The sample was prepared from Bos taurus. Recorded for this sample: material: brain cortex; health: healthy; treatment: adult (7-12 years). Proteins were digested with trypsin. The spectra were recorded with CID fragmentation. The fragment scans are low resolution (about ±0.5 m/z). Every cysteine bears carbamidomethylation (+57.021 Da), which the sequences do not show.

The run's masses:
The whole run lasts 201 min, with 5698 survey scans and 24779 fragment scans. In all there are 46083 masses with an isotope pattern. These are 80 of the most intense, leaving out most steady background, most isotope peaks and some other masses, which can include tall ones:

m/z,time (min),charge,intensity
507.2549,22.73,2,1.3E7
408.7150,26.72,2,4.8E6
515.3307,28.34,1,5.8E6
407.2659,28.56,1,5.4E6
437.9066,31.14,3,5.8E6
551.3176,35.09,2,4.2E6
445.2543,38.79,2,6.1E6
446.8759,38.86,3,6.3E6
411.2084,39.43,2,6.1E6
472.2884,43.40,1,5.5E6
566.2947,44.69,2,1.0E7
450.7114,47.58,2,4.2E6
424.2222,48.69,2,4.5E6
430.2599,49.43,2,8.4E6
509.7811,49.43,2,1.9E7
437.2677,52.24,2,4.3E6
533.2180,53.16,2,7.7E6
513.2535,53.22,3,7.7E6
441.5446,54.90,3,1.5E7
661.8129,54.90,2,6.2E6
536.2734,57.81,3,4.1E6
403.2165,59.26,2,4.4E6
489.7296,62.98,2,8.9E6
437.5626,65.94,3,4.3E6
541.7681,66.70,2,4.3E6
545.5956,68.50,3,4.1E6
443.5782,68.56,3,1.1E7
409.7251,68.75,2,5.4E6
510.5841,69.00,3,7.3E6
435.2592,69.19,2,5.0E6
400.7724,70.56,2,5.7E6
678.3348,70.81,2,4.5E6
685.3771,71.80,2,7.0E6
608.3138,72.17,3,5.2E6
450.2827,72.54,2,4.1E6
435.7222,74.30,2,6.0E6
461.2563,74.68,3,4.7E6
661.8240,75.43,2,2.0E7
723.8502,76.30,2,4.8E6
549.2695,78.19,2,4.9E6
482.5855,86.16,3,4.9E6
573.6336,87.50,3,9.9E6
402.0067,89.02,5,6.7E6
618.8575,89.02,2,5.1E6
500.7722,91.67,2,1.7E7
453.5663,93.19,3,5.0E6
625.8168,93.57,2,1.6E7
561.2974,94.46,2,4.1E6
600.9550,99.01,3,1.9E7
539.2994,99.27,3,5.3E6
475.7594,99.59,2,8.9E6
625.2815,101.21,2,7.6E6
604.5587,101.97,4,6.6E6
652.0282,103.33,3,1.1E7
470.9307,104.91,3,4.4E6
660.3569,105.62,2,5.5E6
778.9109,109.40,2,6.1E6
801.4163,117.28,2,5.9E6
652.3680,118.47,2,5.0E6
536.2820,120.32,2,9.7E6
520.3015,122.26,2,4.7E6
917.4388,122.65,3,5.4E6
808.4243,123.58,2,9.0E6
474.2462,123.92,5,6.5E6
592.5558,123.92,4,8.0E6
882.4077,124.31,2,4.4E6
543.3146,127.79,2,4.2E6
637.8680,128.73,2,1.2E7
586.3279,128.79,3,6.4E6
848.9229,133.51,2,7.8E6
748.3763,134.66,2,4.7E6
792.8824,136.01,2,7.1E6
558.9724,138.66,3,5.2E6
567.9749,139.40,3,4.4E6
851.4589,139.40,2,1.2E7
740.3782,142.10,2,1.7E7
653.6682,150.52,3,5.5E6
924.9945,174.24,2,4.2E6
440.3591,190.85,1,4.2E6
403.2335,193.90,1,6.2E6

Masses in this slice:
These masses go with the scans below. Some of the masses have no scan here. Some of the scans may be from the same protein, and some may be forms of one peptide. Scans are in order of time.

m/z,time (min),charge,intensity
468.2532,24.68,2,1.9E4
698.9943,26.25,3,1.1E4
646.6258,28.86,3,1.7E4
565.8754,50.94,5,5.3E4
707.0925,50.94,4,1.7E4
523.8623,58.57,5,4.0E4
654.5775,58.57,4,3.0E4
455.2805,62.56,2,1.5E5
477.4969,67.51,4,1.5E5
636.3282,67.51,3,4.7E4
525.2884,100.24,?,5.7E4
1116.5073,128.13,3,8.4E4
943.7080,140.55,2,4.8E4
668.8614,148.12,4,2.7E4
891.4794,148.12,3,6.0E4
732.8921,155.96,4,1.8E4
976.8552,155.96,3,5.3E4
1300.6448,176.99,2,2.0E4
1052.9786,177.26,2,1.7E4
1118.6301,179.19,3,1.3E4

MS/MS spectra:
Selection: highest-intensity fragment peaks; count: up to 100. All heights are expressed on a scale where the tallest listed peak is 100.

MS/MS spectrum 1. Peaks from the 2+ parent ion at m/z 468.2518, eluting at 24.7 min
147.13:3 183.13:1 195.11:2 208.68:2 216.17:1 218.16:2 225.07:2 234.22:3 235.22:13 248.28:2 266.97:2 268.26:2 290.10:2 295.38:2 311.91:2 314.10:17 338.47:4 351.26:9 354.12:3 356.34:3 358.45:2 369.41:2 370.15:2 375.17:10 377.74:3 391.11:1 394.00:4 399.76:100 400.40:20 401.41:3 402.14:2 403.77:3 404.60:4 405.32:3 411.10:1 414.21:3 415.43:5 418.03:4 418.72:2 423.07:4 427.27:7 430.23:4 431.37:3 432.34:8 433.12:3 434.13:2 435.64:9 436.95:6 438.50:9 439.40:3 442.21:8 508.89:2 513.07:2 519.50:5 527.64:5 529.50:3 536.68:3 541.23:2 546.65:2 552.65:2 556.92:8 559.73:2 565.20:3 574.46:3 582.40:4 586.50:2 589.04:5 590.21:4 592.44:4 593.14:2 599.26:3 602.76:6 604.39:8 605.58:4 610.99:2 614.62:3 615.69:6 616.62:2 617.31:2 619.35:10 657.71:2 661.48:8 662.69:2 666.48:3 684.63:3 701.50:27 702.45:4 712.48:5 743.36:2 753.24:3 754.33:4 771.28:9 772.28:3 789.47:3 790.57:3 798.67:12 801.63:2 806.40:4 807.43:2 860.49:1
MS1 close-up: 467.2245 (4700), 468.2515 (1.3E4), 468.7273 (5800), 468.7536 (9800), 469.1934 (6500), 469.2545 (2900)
Explained peaks: {"147.13": "y1 +K", "234.22": "y2 +S", "604.39": "y6", "701.50": "y7 +P", "351.26": "y7++", "798.67": "y8 +P", "399.76": "y8++", "235.22": "b2 +HP", "789.47": "b8", "605.58": "y6 13C"}
Call: HPPVSPSSK
Match confidence: firm, 99%
From: Ankyrin 2 (ANK2, A0AAA9T728)

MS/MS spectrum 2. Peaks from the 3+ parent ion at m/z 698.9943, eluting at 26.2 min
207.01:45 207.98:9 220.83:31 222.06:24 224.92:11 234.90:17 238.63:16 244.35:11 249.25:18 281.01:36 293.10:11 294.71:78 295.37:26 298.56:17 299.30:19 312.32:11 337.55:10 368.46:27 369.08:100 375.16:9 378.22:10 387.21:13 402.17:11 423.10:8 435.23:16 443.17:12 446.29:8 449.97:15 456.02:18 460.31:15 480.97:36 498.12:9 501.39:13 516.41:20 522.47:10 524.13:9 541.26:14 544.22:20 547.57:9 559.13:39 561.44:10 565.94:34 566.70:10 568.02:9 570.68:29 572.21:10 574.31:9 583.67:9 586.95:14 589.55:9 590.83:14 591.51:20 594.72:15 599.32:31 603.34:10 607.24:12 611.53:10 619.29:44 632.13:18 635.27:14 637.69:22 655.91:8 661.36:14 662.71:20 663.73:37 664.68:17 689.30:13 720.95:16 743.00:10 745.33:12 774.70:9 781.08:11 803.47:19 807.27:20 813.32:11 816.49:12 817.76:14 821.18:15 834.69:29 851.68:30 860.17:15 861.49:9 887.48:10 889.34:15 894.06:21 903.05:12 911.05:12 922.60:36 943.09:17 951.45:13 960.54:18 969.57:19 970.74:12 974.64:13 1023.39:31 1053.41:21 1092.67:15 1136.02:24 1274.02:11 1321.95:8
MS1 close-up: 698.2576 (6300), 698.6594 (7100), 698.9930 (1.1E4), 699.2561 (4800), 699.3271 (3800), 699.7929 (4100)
Explained peaks: {"568.02": "y10++", "603.34": "y11++ +A", "969.57": "y18++", "460.31": "b4", "295.37": "b5++ +E", "889.34": "b8 +GKD", "480.97": "b9++ +A", "816.49": "b15++", "860.17": "b16++ +S", "974.64": "b18++ +TQ", "443.17": "b4-NH3", "861.49": "y16++ or a8", "960.54": "b9 or y18-H2O++"}
Call: RSESEGKDAPSEETQSTQK with an M+1 precursor
Match confidence: firm, 99%
From: Ankyrin 2 (ANK2, A0AAA9T728)

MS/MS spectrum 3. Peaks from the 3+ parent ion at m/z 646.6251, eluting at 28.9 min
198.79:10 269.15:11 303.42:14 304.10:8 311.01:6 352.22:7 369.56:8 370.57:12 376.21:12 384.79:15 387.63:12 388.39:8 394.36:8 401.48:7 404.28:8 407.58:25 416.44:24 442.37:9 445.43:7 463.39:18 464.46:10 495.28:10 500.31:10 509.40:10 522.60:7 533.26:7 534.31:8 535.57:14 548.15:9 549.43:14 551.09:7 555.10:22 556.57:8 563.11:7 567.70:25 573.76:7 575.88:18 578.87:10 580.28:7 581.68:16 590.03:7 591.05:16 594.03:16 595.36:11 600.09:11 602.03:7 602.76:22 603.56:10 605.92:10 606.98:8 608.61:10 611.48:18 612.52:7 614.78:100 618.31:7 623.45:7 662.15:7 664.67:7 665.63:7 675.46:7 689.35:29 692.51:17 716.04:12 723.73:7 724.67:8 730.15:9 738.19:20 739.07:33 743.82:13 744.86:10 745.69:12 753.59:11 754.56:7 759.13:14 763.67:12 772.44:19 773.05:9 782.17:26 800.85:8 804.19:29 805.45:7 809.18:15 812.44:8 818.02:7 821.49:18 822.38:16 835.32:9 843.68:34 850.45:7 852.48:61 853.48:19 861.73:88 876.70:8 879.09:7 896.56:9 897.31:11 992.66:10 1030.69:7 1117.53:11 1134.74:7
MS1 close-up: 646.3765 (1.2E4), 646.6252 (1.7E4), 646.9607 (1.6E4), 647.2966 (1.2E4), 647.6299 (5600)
Explained peaks: {"376.21": "y3 +TQK", "463.39": "y4 +S", "692.51": "y6 +TQ", "821.49": "y7 +E", "1134.74": "y10 +PSE", "753.59": "y14++", "818.02": "y15++ +E", "861.73": "y16++ +S", "304.10": "b3 +SES", "618.31": "b6 +EGK", "1117.53": "b11", "782.17": "b15++", "896.56": "b17++ +TQ", "445.43": "y4-H2O", "675.46": "y6-NH3", "852.48": "y16-H2O++", "614.78": "b12-H2O++"}
Call: SESEGKDAPSEETQSTQK
Match confidence: firm, 99%
From: Ankyrin 2 (ANK2, A0AAA9T728)

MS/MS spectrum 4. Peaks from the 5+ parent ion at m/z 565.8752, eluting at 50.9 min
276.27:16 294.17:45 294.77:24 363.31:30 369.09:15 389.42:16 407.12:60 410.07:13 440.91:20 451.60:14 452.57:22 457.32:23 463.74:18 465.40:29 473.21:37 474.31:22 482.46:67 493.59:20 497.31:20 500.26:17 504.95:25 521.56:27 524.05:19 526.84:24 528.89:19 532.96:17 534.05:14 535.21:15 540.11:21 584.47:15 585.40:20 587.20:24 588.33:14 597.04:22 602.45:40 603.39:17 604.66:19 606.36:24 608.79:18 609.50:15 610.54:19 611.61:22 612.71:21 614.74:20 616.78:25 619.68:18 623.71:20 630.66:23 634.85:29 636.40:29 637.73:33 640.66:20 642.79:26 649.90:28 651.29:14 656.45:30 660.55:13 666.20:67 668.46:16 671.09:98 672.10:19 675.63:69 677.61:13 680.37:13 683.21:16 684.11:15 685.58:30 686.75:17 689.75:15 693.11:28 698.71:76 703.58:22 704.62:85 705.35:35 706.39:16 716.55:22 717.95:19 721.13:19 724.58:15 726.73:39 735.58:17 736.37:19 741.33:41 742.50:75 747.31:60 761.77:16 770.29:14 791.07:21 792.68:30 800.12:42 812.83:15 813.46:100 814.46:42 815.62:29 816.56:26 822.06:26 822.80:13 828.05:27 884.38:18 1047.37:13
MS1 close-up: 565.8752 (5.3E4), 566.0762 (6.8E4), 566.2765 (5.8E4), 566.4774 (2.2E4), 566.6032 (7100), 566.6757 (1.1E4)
Explained peaks: {"276.27": "y2 +EK", "363.31": "y3 +S", "500.26": "y4 +H", "587.20": "y5 +S", "716.55": "y6 +E", "813.46": "y7 +P", "884.38": "y8 +A", "742.50": "y20+++", "602.45": "b5", "800.12": "b14++", "747.31": "b20+++", "685.58": "b12++ or y18+++", "603.39": "b5 13C", "814.46": "y7 13C"}
Call: KSEEQIGETHETTKLETAPESHSEK
Match confidence: firm, 99%
From: Ankyrin 2 (ANK2, A0AAA9T728)

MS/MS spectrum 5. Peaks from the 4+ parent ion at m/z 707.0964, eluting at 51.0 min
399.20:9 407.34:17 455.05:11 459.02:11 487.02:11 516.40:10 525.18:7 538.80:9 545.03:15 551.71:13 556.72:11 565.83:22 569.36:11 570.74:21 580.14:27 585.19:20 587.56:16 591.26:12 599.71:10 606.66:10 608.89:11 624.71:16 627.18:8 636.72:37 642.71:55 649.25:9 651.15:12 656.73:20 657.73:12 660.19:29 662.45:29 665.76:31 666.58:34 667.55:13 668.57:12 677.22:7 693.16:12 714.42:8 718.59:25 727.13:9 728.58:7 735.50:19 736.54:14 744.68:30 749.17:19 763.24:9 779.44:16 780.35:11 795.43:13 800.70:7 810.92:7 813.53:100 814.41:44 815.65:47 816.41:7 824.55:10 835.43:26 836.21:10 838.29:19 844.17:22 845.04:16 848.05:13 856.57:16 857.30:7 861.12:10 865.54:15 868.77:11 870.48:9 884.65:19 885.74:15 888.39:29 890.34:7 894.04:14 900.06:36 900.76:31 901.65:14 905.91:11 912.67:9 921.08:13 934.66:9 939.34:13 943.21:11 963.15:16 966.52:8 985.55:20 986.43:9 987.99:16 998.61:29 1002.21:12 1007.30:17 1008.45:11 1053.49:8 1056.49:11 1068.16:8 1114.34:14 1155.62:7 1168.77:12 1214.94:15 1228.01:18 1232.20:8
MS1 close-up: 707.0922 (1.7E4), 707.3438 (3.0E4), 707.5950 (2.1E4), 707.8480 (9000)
Explained peaks: {"813.53": "y7", "985.55": "y9 +TA", "1114.34": "y10 +E", "779.44": "y14++", "844.17": "y15++ +E", "642.71": "y17+++ +TH", "900.06": "y24+++", "856.57": "b15++", "921.08": "b16++ +E", "1007.30": "b18++ +TA", "814.41": "y7 13C", "986.43": "y9 13C"}
Call: KSEEQIGETHETTKLETAPESHSEK
Match confidence: firm, 99%
From: Ankyrin 2 (ANK2, A0AAA9T728)

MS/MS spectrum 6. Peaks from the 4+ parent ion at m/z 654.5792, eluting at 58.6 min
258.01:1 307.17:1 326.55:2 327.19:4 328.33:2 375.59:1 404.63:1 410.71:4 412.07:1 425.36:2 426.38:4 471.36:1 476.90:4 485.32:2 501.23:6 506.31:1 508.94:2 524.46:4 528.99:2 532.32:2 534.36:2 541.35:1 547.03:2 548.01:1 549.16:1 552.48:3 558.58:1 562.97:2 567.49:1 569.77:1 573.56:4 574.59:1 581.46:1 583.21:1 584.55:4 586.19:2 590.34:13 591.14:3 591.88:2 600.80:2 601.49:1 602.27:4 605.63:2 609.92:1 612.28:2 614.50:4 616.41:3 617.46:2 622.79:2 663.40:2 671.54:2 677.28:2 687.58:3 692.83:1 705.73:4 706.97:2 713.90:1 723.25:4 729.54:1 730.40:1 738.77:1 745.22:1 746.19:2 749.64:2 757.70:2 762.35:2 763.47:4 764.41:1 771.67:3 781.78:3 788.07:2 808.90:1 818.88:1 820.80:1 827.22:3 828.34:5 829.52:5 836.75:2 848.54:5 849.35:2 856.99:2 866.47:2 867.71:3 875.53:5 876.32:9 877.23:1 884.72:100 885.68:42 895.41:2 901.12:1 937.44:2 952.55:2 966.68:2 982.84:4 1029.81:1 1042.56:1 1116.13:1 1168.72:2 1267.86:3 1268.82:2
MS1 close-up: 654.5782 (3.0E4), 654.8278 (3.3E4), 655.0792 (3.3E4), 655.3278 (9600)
Explained peaks: {"501.23": "y4", "771.67": "y13++", "884.72": "y15++ +PE", "590.34": "y15+++", "982.84": "y17++ +PV", "425.36": "b4", "524.46": "b5 +V", "848.54": "b8 +QPV", "876.32": "y15-NH3++", "849.35": "b8 13C"}
Call: TPEPVQPVPEEESHKDSEVPKEK
Match confidence: firm, 99%
From: Ankyrin 2 (ANK2, A0AAA9T728)

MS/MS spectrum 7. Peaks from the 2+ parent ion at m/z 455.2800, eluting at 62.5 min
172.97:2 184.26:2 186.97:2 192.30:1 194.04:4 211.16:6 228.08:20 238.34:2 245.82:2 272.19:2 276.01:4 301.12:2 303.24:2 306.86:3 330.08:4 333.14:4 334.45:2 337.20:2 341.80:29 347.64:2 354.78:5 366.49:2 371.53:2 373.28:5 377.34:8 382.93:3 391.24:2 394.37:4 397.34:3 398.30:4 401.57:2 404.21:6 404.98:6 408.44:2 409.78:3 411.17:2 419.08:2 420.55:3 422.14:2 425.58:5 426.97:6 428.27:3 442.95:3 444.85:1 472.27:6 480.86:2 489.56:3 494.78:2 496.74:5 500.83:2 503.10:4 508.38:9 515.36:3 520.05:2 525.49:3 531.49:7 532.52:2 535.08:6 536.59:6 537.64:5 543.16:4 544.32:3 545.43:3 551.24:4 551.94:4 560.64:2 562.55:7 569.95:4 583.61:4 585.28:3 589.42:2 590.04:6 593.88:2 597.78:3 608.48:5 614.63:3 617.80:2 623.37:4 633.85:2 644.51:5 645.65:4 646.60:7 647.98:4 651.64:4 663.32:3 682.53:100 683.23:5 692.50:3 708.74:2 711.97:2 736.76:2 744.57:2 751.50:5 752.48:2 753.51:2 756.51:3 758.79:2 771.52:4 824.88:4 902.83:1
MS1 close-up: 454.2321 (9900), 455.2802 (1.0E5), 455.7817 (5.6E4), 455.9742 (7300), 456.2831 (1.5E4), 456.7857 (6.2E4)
Explained peaks: {"373.28": "y3 +TPR", "472.27": "y4 +V", "682.53": "y6 +PI", "341.80": "y6++", "228.08": "b2 +VQ", "211.16": "b2-NH3"}
Call: VQPIVTPR
Match confidence: firm, 99%
From: Guanine deaminase (GDA, A0AAA9S969)

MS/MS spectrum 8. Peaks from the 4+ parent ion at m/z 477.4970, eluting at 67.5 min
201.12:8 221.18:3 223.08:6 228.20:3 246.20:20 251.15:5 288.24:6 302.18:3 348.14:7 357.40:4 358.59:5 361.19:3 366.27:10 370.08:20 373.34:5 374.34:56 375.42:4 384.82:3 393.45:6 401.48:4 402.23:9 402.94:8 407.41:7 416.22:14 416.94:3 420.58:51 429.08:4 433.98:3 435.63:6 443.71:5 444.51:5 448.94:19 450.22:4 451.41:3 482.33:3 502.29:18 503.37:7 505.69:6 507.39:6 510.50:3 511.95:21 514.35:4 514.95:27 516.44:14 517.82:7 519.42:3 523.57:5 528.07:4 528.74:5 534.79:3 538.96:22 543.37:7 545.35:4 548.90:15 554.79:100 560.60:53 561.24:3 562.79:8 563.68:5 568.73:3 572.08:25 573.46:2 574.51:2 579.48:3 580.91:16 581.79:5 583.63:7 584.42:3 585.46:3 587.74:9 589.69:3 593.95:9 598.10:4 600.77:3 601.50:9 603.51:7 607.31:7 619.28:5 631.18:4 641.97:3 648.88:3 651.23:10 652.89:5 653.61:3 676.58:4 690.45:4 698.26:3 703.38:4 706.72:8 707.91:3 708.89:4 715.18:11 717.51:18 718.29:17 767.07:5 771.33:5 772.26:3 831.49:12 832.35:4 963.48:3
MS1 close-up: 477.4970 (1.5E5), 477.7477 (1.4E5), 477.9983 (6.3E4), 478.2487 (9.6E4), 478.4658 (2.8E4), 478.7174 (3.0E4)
Explained peaks: {"246.20": "y2 +VK", "374.34": "y6++", "963.48": "y8 +SE", "538.96": "y9++ +I", "651.23": "y11++ +SH", "715.18": "y12++ +Q", "514.95": "y13+++ +I", "560.60": "y14+++ +H", "366.27": "b3 +DLH", "416.22": "b7++", "516.44": "b9++ +IS", "580.91": "b10++ +E", "511.95": "b13+++ +TRD", "554.79": "b14+++ +E", "587.74": "b15+++ +V", "572.08": "b10-H2O++", "201.12": "a2", "831.49": "b7 or b14++"}
Call: DLHIQSHISETRDEVK
Match confidence: firm, 99%
From: Guanine deaminase (GDA, A0AAA9S969)

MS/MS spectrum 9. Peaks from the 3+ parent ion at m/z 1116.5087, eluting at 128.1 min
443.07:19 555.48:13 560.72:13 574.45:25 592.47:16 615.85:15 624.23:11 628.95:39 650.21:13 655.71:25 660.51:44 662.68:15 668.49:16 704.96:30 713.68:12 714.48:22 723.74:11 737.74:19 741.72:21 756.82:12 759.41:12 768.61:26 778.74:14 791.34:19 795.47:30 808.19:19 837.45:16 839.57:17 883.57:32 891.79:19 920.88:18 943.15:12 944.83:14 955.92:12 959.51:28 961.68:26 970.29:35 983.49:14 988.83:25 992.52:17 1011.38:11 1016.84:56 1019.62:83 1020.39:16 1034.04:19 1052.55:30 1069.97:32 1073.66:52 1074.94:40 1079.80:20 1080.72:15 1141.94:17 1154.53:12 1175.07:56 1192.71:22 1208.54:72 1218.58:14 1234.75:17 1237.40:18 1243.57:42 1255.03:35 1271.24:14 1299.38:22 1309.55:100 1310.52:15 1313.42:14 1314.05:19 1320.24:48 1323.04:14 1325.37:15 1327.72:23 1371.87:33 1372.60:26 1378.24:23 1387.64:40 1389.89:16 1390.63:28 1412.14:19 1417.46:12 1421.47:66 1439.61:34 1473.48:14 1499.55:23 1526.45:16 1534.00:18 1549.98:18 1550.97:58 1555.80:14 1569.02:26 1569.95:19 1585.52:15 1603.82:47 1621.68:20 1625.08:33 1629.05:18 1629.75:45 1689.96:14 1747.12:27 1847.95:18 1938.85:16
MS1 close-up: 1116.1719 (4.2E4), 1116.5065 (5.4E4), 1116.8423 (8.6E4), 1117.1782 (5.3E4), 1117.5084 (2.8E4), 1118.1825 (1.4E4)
Explained peaks: {"592.47": "y5", "1208.54": "y11", "1309.55": "y12 +T", "704.96": "y13++ +V", "1555.80": "y14 +F", "778.74": "y14++", "1847.95": "y16 +EY", "988.83": "y17++ +Q", "1052.55": "y18++ +Q", "714.48": "b6", "1243.57": "b11", "1499.55": "b13 +QQ", "1938.85": "b16 +EYF", "970.29": "b16++", "1019.62": "b17++ +V", "1069.97": "b18++ +T", "1378.24": "b24++", "992.52": "y9-H2O", "1390.63": "y13-H2O", "983.49": "b9-H2O", "1310.52": "y12 13C"}
Call: MQDLPEESALEQQEYFVTTPGTEMSETQK with an M+1 precursor
Match confidence: good, 90%
From: Ankyrin 2 (ANK2, A0AAA9T728)

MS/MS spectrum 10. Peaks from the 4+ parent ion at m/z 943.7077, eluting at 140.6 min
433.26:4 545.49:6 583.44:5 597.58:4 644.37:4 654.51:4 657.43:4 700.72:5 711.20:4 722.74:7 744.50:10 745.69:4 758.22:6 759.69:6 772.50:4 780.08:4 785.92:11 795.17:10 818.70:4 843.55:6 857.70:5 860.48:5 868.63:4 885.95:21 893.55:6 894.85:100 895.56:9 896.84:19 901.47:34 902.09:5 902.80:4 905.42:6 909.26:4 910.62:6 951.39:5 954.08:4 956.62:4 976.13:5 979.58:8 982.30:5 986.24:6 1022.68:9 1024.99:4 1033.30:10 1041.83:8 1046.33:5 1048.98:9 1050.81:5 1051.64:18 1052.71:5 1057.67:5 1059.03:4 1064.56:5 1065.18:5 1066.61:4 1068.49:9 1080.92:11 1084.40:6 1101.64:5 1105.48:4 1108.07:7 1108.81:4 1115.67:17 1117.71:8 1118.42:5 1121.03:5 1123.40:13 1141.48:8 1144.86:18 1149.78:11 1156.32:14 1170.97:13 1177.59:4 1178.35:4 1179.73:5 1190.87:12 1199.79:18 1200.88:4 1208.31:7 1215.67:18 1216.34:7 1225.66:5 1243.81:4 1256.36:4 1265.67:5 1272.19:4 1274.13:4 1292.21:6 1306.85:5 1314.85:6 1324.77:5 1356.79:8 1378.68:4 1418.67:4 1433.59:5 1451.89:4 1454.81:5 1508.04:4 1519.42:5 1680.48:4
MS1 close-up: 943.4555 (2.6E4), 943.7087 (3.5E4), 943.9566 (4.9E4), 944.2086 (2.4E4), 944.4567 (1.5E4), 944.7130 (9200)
Explained peaks: {"744.50": "y6", "1356.79": "y11", "1108.07": "y19++", "758.22": "b7", "745.69": "y6 13C"}
Call: IGHSYAEIEQTITLDHSEGFSVLQEELCTAQHK with an M+1 precursor
Match confidence: fair, 65%
Not ruled out: IGHSYAEIEQTITLDHSEGFSVLQ[Deamidated]EELCTAQHK, speculative, 20%; IGHSYAEIEQ[Deamidated]TITLDHSEGFSVLQEELCTAQHK, speculative, 10%
From: Ankyrin 2 (ANK2, A0AAA9T728)

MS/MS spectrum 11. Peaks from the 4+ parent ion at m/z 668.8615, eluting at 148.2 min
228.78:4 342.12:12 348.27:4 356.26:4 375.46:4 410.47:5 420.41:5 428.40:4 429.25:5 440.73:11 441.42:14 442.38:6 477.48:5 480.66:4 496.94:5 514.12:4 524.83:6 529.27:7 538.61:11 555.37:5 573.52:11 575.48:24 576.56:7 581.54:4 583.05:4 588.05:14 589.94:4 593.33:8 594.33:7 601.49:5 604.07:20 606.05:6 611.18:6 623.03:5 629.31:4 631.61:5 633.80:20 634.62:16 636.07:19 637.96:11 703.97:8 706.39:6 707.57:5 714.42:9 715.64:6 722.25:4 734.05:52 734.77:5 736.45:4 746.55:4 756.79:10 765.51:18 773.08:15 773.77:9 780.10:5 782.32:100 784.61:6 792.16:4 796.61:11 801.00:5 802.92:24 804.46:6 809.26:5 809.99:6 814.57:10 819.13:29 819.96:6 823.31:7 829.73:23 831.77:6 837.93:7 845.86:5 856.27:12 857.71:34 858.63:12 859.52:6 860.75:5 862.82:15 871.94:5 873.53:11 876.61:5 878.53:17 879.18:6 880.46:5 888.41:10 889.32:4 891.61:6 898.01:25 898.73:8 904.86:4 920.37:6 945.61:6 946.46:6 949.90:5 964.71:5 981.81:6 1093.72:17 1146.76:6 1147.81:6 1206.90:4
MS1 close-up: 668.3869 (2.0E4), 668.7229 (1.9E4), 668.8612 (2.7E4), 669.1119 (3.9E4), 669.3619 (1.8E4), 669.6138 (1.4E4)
Explained peaks: {"964.71": "y8", "633.80": "y11++ +SSQ", "734.05": "y13++ +LS", "819.13": "y15++ +GI", "862.82": "y16++ +S", "575.48": "y16+++", "898.01": "y17++ +A", "765.51": "b8", "878.53": "b9 +L", "1093.72": "b12 +ASG", "604.07": "b13++ +I", "782.32": "b17-H2O++"}
Call: APVPASELLASGILSSSQFEQLKDGK
Match confidence: good, 90%
From: Plectin (PLEC, A0A3Q1MRS3)

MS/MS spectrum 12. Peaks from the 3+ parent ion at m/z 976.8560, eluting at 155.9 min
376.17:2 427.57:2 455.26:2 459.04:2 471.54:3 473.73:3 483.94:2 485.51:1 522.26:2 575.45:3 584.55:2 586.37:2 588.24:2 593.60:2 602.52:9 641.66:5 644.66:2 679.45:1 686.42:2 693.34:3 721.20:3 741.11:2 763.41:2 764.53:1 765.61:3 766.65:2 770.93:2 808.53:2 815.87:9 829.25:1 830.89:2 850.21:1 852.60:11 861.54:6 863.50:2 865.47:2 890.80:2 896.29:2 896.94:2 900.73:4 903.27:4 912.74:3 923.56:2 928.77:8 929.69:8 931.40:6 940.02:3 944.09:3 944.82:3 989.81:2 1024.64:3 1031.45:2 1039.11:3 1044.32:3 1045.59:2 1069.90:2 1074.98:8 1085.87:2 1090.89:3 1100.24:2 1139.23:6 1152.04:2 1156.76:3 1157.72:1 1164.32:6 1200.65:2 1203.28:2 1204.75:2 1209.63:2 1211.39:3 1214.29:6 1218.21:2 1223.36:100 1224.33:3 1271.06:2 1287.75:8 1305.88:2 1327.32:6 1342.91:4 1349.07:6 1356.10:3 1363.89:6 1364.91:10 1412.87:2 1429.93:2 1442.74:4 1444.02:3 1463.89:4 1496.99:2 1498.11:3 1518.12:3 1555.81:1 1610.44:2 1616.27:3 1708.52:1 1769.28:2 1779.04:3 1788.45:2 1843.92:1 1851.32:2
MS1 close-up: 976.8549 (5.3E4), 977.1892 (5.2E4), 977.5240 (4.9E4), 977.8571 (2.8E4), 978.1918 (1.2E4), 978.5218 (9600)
Explained peaks: {"602.52": "y6", "641.66": "y13++", "1039.11": "y21++", "1074.98": "y22++ +A", "1223.36": "y25++ +PEA", "852.60": "b8", "1164.32": "b23++", "815.87": "b16-H2O++ or y25+++"}
Call: ELLQPEAAVALLEAQAGTGHVIDPATSAR
Match confidence: good, 90%
From: Plectin (PLEC, A0A3Q1MRS3)

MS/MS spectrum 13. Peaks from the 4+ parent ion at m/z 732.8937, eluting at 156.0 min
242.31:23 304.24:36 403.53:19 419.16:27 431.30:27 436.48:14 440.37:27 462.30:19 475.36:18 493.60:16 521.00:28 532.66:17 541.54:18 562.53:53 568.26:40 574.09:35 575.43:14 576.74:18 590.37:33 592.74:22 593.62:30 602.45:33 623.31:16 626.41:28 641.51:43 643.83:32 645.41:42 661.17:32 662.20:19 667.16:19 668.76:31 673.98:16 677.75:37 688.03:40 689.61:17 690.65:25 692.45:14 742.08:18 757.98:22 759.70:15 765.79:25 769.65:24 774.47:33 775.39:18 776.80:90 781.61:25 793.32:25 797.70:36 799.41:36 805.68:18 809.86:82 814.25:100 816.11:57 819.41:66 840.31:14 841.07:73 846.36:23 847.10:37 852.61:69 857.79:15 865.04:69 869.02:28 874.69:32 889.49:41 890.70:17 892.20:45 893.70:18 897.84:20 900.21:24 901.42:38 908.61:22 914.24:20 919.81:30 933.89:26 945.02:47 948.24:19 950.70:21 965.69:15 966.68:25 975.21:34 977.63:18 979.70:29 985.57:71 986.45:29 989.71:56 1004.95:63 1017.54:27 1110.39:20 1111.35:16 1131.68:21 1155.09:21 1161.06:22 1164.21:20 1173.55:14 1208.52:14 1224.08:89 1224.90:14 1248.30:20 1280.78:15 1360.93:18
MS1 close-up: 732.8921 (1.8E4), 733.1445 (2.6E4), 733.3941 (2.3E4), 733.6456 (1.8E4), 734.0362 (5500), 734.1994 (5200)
The same neutral mass as scan 12, at another charge and at about the same time. Recurring here: scan 12's b23++, y6 and y13++.
Explained peaks: {"602.45": "y6", "562.53": "y11++", "641.51": "y13++ +GT", "776.80": "y16++ +AQA", "841.07": "y17++ +E", "897.84": "y18++ +L", "989.71": "y20++ +AL", "1110.39": "y23++ +AAV", "781.61": "b7", "1164.21": "b23++", "1248.30": "b25++ +PA", "692.45": "b6-H2O"}
Call: ELLQPEAAVALLEAQAGTGHVIDPATSAR
Match confidence: good, 90%
From: Plectin (PLEC, A0A3Q1MRS3)

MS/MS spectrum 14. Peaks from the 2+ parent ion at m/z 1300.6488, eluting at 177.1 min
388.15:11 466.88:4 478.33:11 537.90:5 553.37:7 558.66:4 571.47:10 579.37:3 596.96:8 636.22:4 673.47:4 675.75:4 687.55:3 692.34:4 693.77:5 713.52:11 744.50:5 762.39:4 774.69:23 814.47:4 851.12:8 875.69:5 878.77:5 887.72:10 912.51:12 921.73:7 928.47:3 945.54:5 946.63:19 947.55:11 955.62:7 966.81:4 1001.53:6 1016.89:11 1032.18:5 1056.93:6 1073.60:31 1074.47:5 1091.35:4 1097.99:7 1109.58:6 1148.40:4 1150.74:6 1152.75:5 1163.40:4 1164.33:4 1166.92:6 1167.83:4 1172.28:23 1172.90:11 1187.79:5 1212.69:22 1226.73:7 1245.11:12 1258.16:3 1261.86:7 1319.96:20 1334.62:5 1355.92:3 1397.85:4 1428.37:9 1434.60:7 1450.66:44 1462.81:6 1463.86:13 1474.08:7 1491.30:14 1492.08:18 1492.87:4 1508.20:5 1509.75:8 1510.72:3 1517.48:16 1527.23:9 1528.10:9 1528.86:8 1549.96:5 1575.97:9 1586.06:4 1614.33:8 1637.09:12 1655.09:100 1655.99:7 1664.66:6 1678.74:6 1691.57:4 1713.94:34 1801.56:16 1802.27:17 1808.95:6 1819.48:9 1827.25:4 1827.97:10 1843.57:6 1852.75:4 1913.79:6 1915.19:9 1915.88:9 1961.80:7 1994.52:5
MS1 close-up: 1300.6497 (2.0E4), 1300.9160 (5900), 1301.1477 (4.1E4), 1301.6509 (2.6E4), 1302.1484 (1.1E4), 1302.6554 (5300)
Explained peaks: {"388.15": "y3 +IQK", "558.66": "y5 +AV", "687.55": "y6 +E", "774.69": "y7 +S", "887.72": "y8 +I", "1016.89": "y9 +E", "1073.60": "y10 +G", "1172.90": "y11 +V", "1319.96": "y12 +F", "1492.08": "y14 +GD", "1655.09": "y15 +Y", "1802.27": "y16 +F", "1915.19": "y17 +L", "571.47": "b6", "946.63": "b9 +DLF", "1109.58": "b10 +Y", "1166.92": "b11 +G", "1528.10": "b14 +DFV", "1713.94": "b16 +GE", "1474.08": "y14-H2O", "1637.09": "y15-H2O", "553.37": "b6-H2O", "1509.75": "b14-H2O", "1808.95": "b17-H2O", "947.55": "b9 13C", "1074.47": "y10 13C", "1167.83": "b11 13C", "1510.72": "b14-H2O 13C", "1655.99": "y15 13C"}
Call: ASDSPIDLFYGDFVGEISEAVIQK
Match confidence: firm, 99%
From: Guanine deaminase (GDA, A0AAA9S969)

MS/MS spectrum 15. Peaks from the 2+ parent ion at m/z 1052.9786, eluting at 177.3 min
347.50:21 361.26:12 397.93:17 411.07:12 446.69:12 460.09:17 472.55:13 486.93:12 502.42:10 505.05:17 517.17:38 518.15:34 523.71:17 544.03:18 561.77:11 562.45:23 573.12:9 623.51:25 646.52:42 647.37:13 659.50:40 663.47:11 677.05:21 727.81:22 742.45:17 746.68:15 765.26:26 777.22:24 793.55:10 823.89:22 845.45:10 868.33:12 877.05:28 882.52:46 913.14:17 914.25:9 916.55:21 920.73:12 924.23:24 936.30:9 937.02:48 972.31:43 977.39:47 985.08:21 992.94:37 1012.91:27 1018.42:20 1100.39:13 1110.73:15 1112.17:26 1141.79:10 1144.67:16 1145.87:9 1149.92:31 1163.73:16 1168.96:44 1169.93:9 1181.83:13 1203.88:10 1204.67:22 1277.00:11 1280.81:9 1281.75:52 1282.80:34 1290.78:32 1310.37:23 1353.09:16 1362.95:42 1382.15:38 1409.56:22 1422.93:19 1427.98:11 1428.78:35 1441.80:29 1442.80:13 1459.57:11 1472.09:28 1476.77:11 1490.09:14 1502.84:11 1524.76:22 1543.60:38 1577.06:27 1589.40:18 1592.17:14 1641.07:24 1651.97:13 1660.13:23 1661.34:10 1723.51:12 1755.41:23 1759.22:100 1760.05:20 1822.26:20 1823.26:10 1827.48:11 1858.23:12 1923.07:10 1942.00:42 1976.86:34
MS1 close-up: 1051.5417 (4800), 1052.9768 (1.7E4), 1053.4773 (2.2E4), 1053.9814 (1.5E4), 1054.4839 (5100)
Explained peaks: {"347.50": "y3 +SLK", "517.17": "y5 +AV", "646.52": "y6 +E", "1168.96": "y10", "1281.75": "y11 +L", "1428.78": "y12 +F", "1543.60": "y13 +D", "562.45": "b5", "1459.57": "b12", "647.37": "y6 13C", "1169.93": "y10 13C", "1282.80": "y11 13C"}
Call: GPEYDDFLDEFMEAVSLK
Match confidence: firm, 99%
From: Malic enzyme (ME1, B8Y898)

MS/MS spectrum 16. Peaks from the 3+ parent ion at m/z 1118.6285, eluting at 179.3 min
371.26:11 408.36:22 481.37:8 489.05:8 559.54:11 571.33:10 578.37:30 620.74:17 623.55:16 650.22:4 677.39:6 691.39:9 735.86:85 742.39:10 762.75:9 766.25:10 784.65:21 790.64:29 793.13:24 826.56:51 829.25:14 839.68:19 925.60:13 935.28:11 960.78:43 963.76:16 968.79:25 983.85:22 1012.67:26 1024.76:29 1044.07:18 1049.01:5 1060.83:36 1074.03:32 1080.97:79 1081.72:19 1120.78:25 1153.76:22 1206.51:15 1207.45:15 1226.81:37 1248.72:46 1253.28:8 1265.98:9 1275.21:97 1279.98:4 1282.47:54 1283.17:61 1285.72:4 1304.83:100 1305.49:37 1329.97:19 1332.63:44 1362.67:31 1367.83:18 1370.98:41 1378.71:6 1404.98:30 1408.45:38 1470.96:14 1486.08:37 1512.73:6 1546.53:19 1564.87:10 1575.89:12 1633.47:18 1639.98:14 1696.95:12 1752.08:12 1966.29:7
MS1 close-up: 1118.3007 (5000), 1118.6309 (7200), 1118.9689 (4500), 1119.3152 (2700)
Explained peaks: {"826.56": "y7", "925.60": "y8 +V", "1024.76": "y9 +V", "1696.95": "y15", "1283.17": "y24++", "1332.63": "y25++ +V", "1367.83": "y26++ +A", "1049.01": "y30+++", "620.74": "b6", "691.39": "b7 +A", "790.64": "b8 +V", "1329.97": "b13", "1575.89": "b30++", "1153.76": "y10-H2O", "968.79": "y18-H2O++", "1639.98": "b17-H2O", "1206.51": "b24-H2O++"}
Call: LPPNVVAVPDVVQ[Deamidated]AAADADILIFVVPHQFIGK
Match confidence: fair, 70%
Not ruled out: LPPNVVAVPDVVQAAADADILIFVVPHQFIGK with an M+1 precursor, speculative, 10%; something else, speculative, 20%
From: Glycerol-3-phosphate dehydrogenase [NAD(+)], cytoplasmic (GPD1, Q5EA88), if the peptide is right

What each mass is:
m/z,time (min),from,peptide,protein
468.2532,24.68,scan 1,HPPVSPSSK,ANK2
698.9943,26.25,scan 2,RSESEGKDAPSEETQSTQK with an M+1 precursor,ANK2
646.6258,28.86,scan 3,SESEGKDAPSEETQSTQK,ANK2
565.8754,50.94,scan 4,KSEEQIGETHETTKLETAPESHSEK,ANK2
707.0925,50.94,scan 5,KSEEQIGETHETTKLETAPESHSEK,ANK2
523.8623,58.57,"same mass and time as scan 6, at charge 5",TPEPVQPVPEEESHKDSEVPKEK,ANK2
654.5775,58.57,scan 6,TPEPVQPVPEEESHKDSEVPKEK,ANK2
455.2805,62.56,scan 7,VQPIVTPR,GDA
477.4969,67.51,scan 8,DLHIQSHISETRDEVK,GDA
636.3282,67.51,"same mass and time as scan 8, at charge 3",DLHIQSHISETRDEVK,GDA
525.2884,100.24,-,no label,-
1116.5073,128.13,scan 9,MQDLPEESALEQQEYFVTTPGTEMSETQK with an M+1 precursor,ANK2
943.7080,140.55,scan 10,IGHSYAEIEQTITLDHSEGFSVLQEELCTAQHK with an M+1 precursor (uncertain),ANK2
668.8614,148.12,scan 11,APVPASELLASGILSSSQFEQLKDGK,PLEC
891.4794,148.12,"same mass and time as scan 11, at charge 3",APVPASELLASGILSSSQFEQLKDGK,PLEC
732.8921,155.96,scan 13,ELLQPEAAVALLEAQAGTGHVIDPATSAR,PLEC
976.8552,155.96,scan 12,ELLQPEAAVALLEAQAGTGHVIDPATSAR,PLEC
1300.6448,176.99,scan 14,ASDSPIDLFYGDFVGEISEAVIQK,GDA
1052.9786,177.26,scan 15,GPEYDDFLDEFMEAVSLK,ME1
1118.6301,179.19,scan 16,LPPNVVAVPDVVQ[Deamidated]AAADADILIFVVPHQFIGK (uncertain),"GPD1, if the peptide is right"

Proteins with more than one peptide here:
- Scans 1, 2, 3, 4, 5, 6, 9 and 10: 7 peptides of Ankyrin 2 (ANK2, A0AAA9T728). These scans cover residues 1721-1739, 1889-1897, 2140-2162, 2301-2325, 3704-3736 and 3801-3829 of its 4179 residues.
- Scans 7, 8 and 14: 3 peptides of Guanine deaminase (GDA, A0AAA9S969). These scans cover residues 206-213, 234-249 and 404-427 of its 454 residues.
- Scans 11, 12 and 13: 2 peptides of Plectin (PLEC, A0A3Q1MRS3). These scans cover residues 3212-3240 and 3475-3500 of its 4712 residues.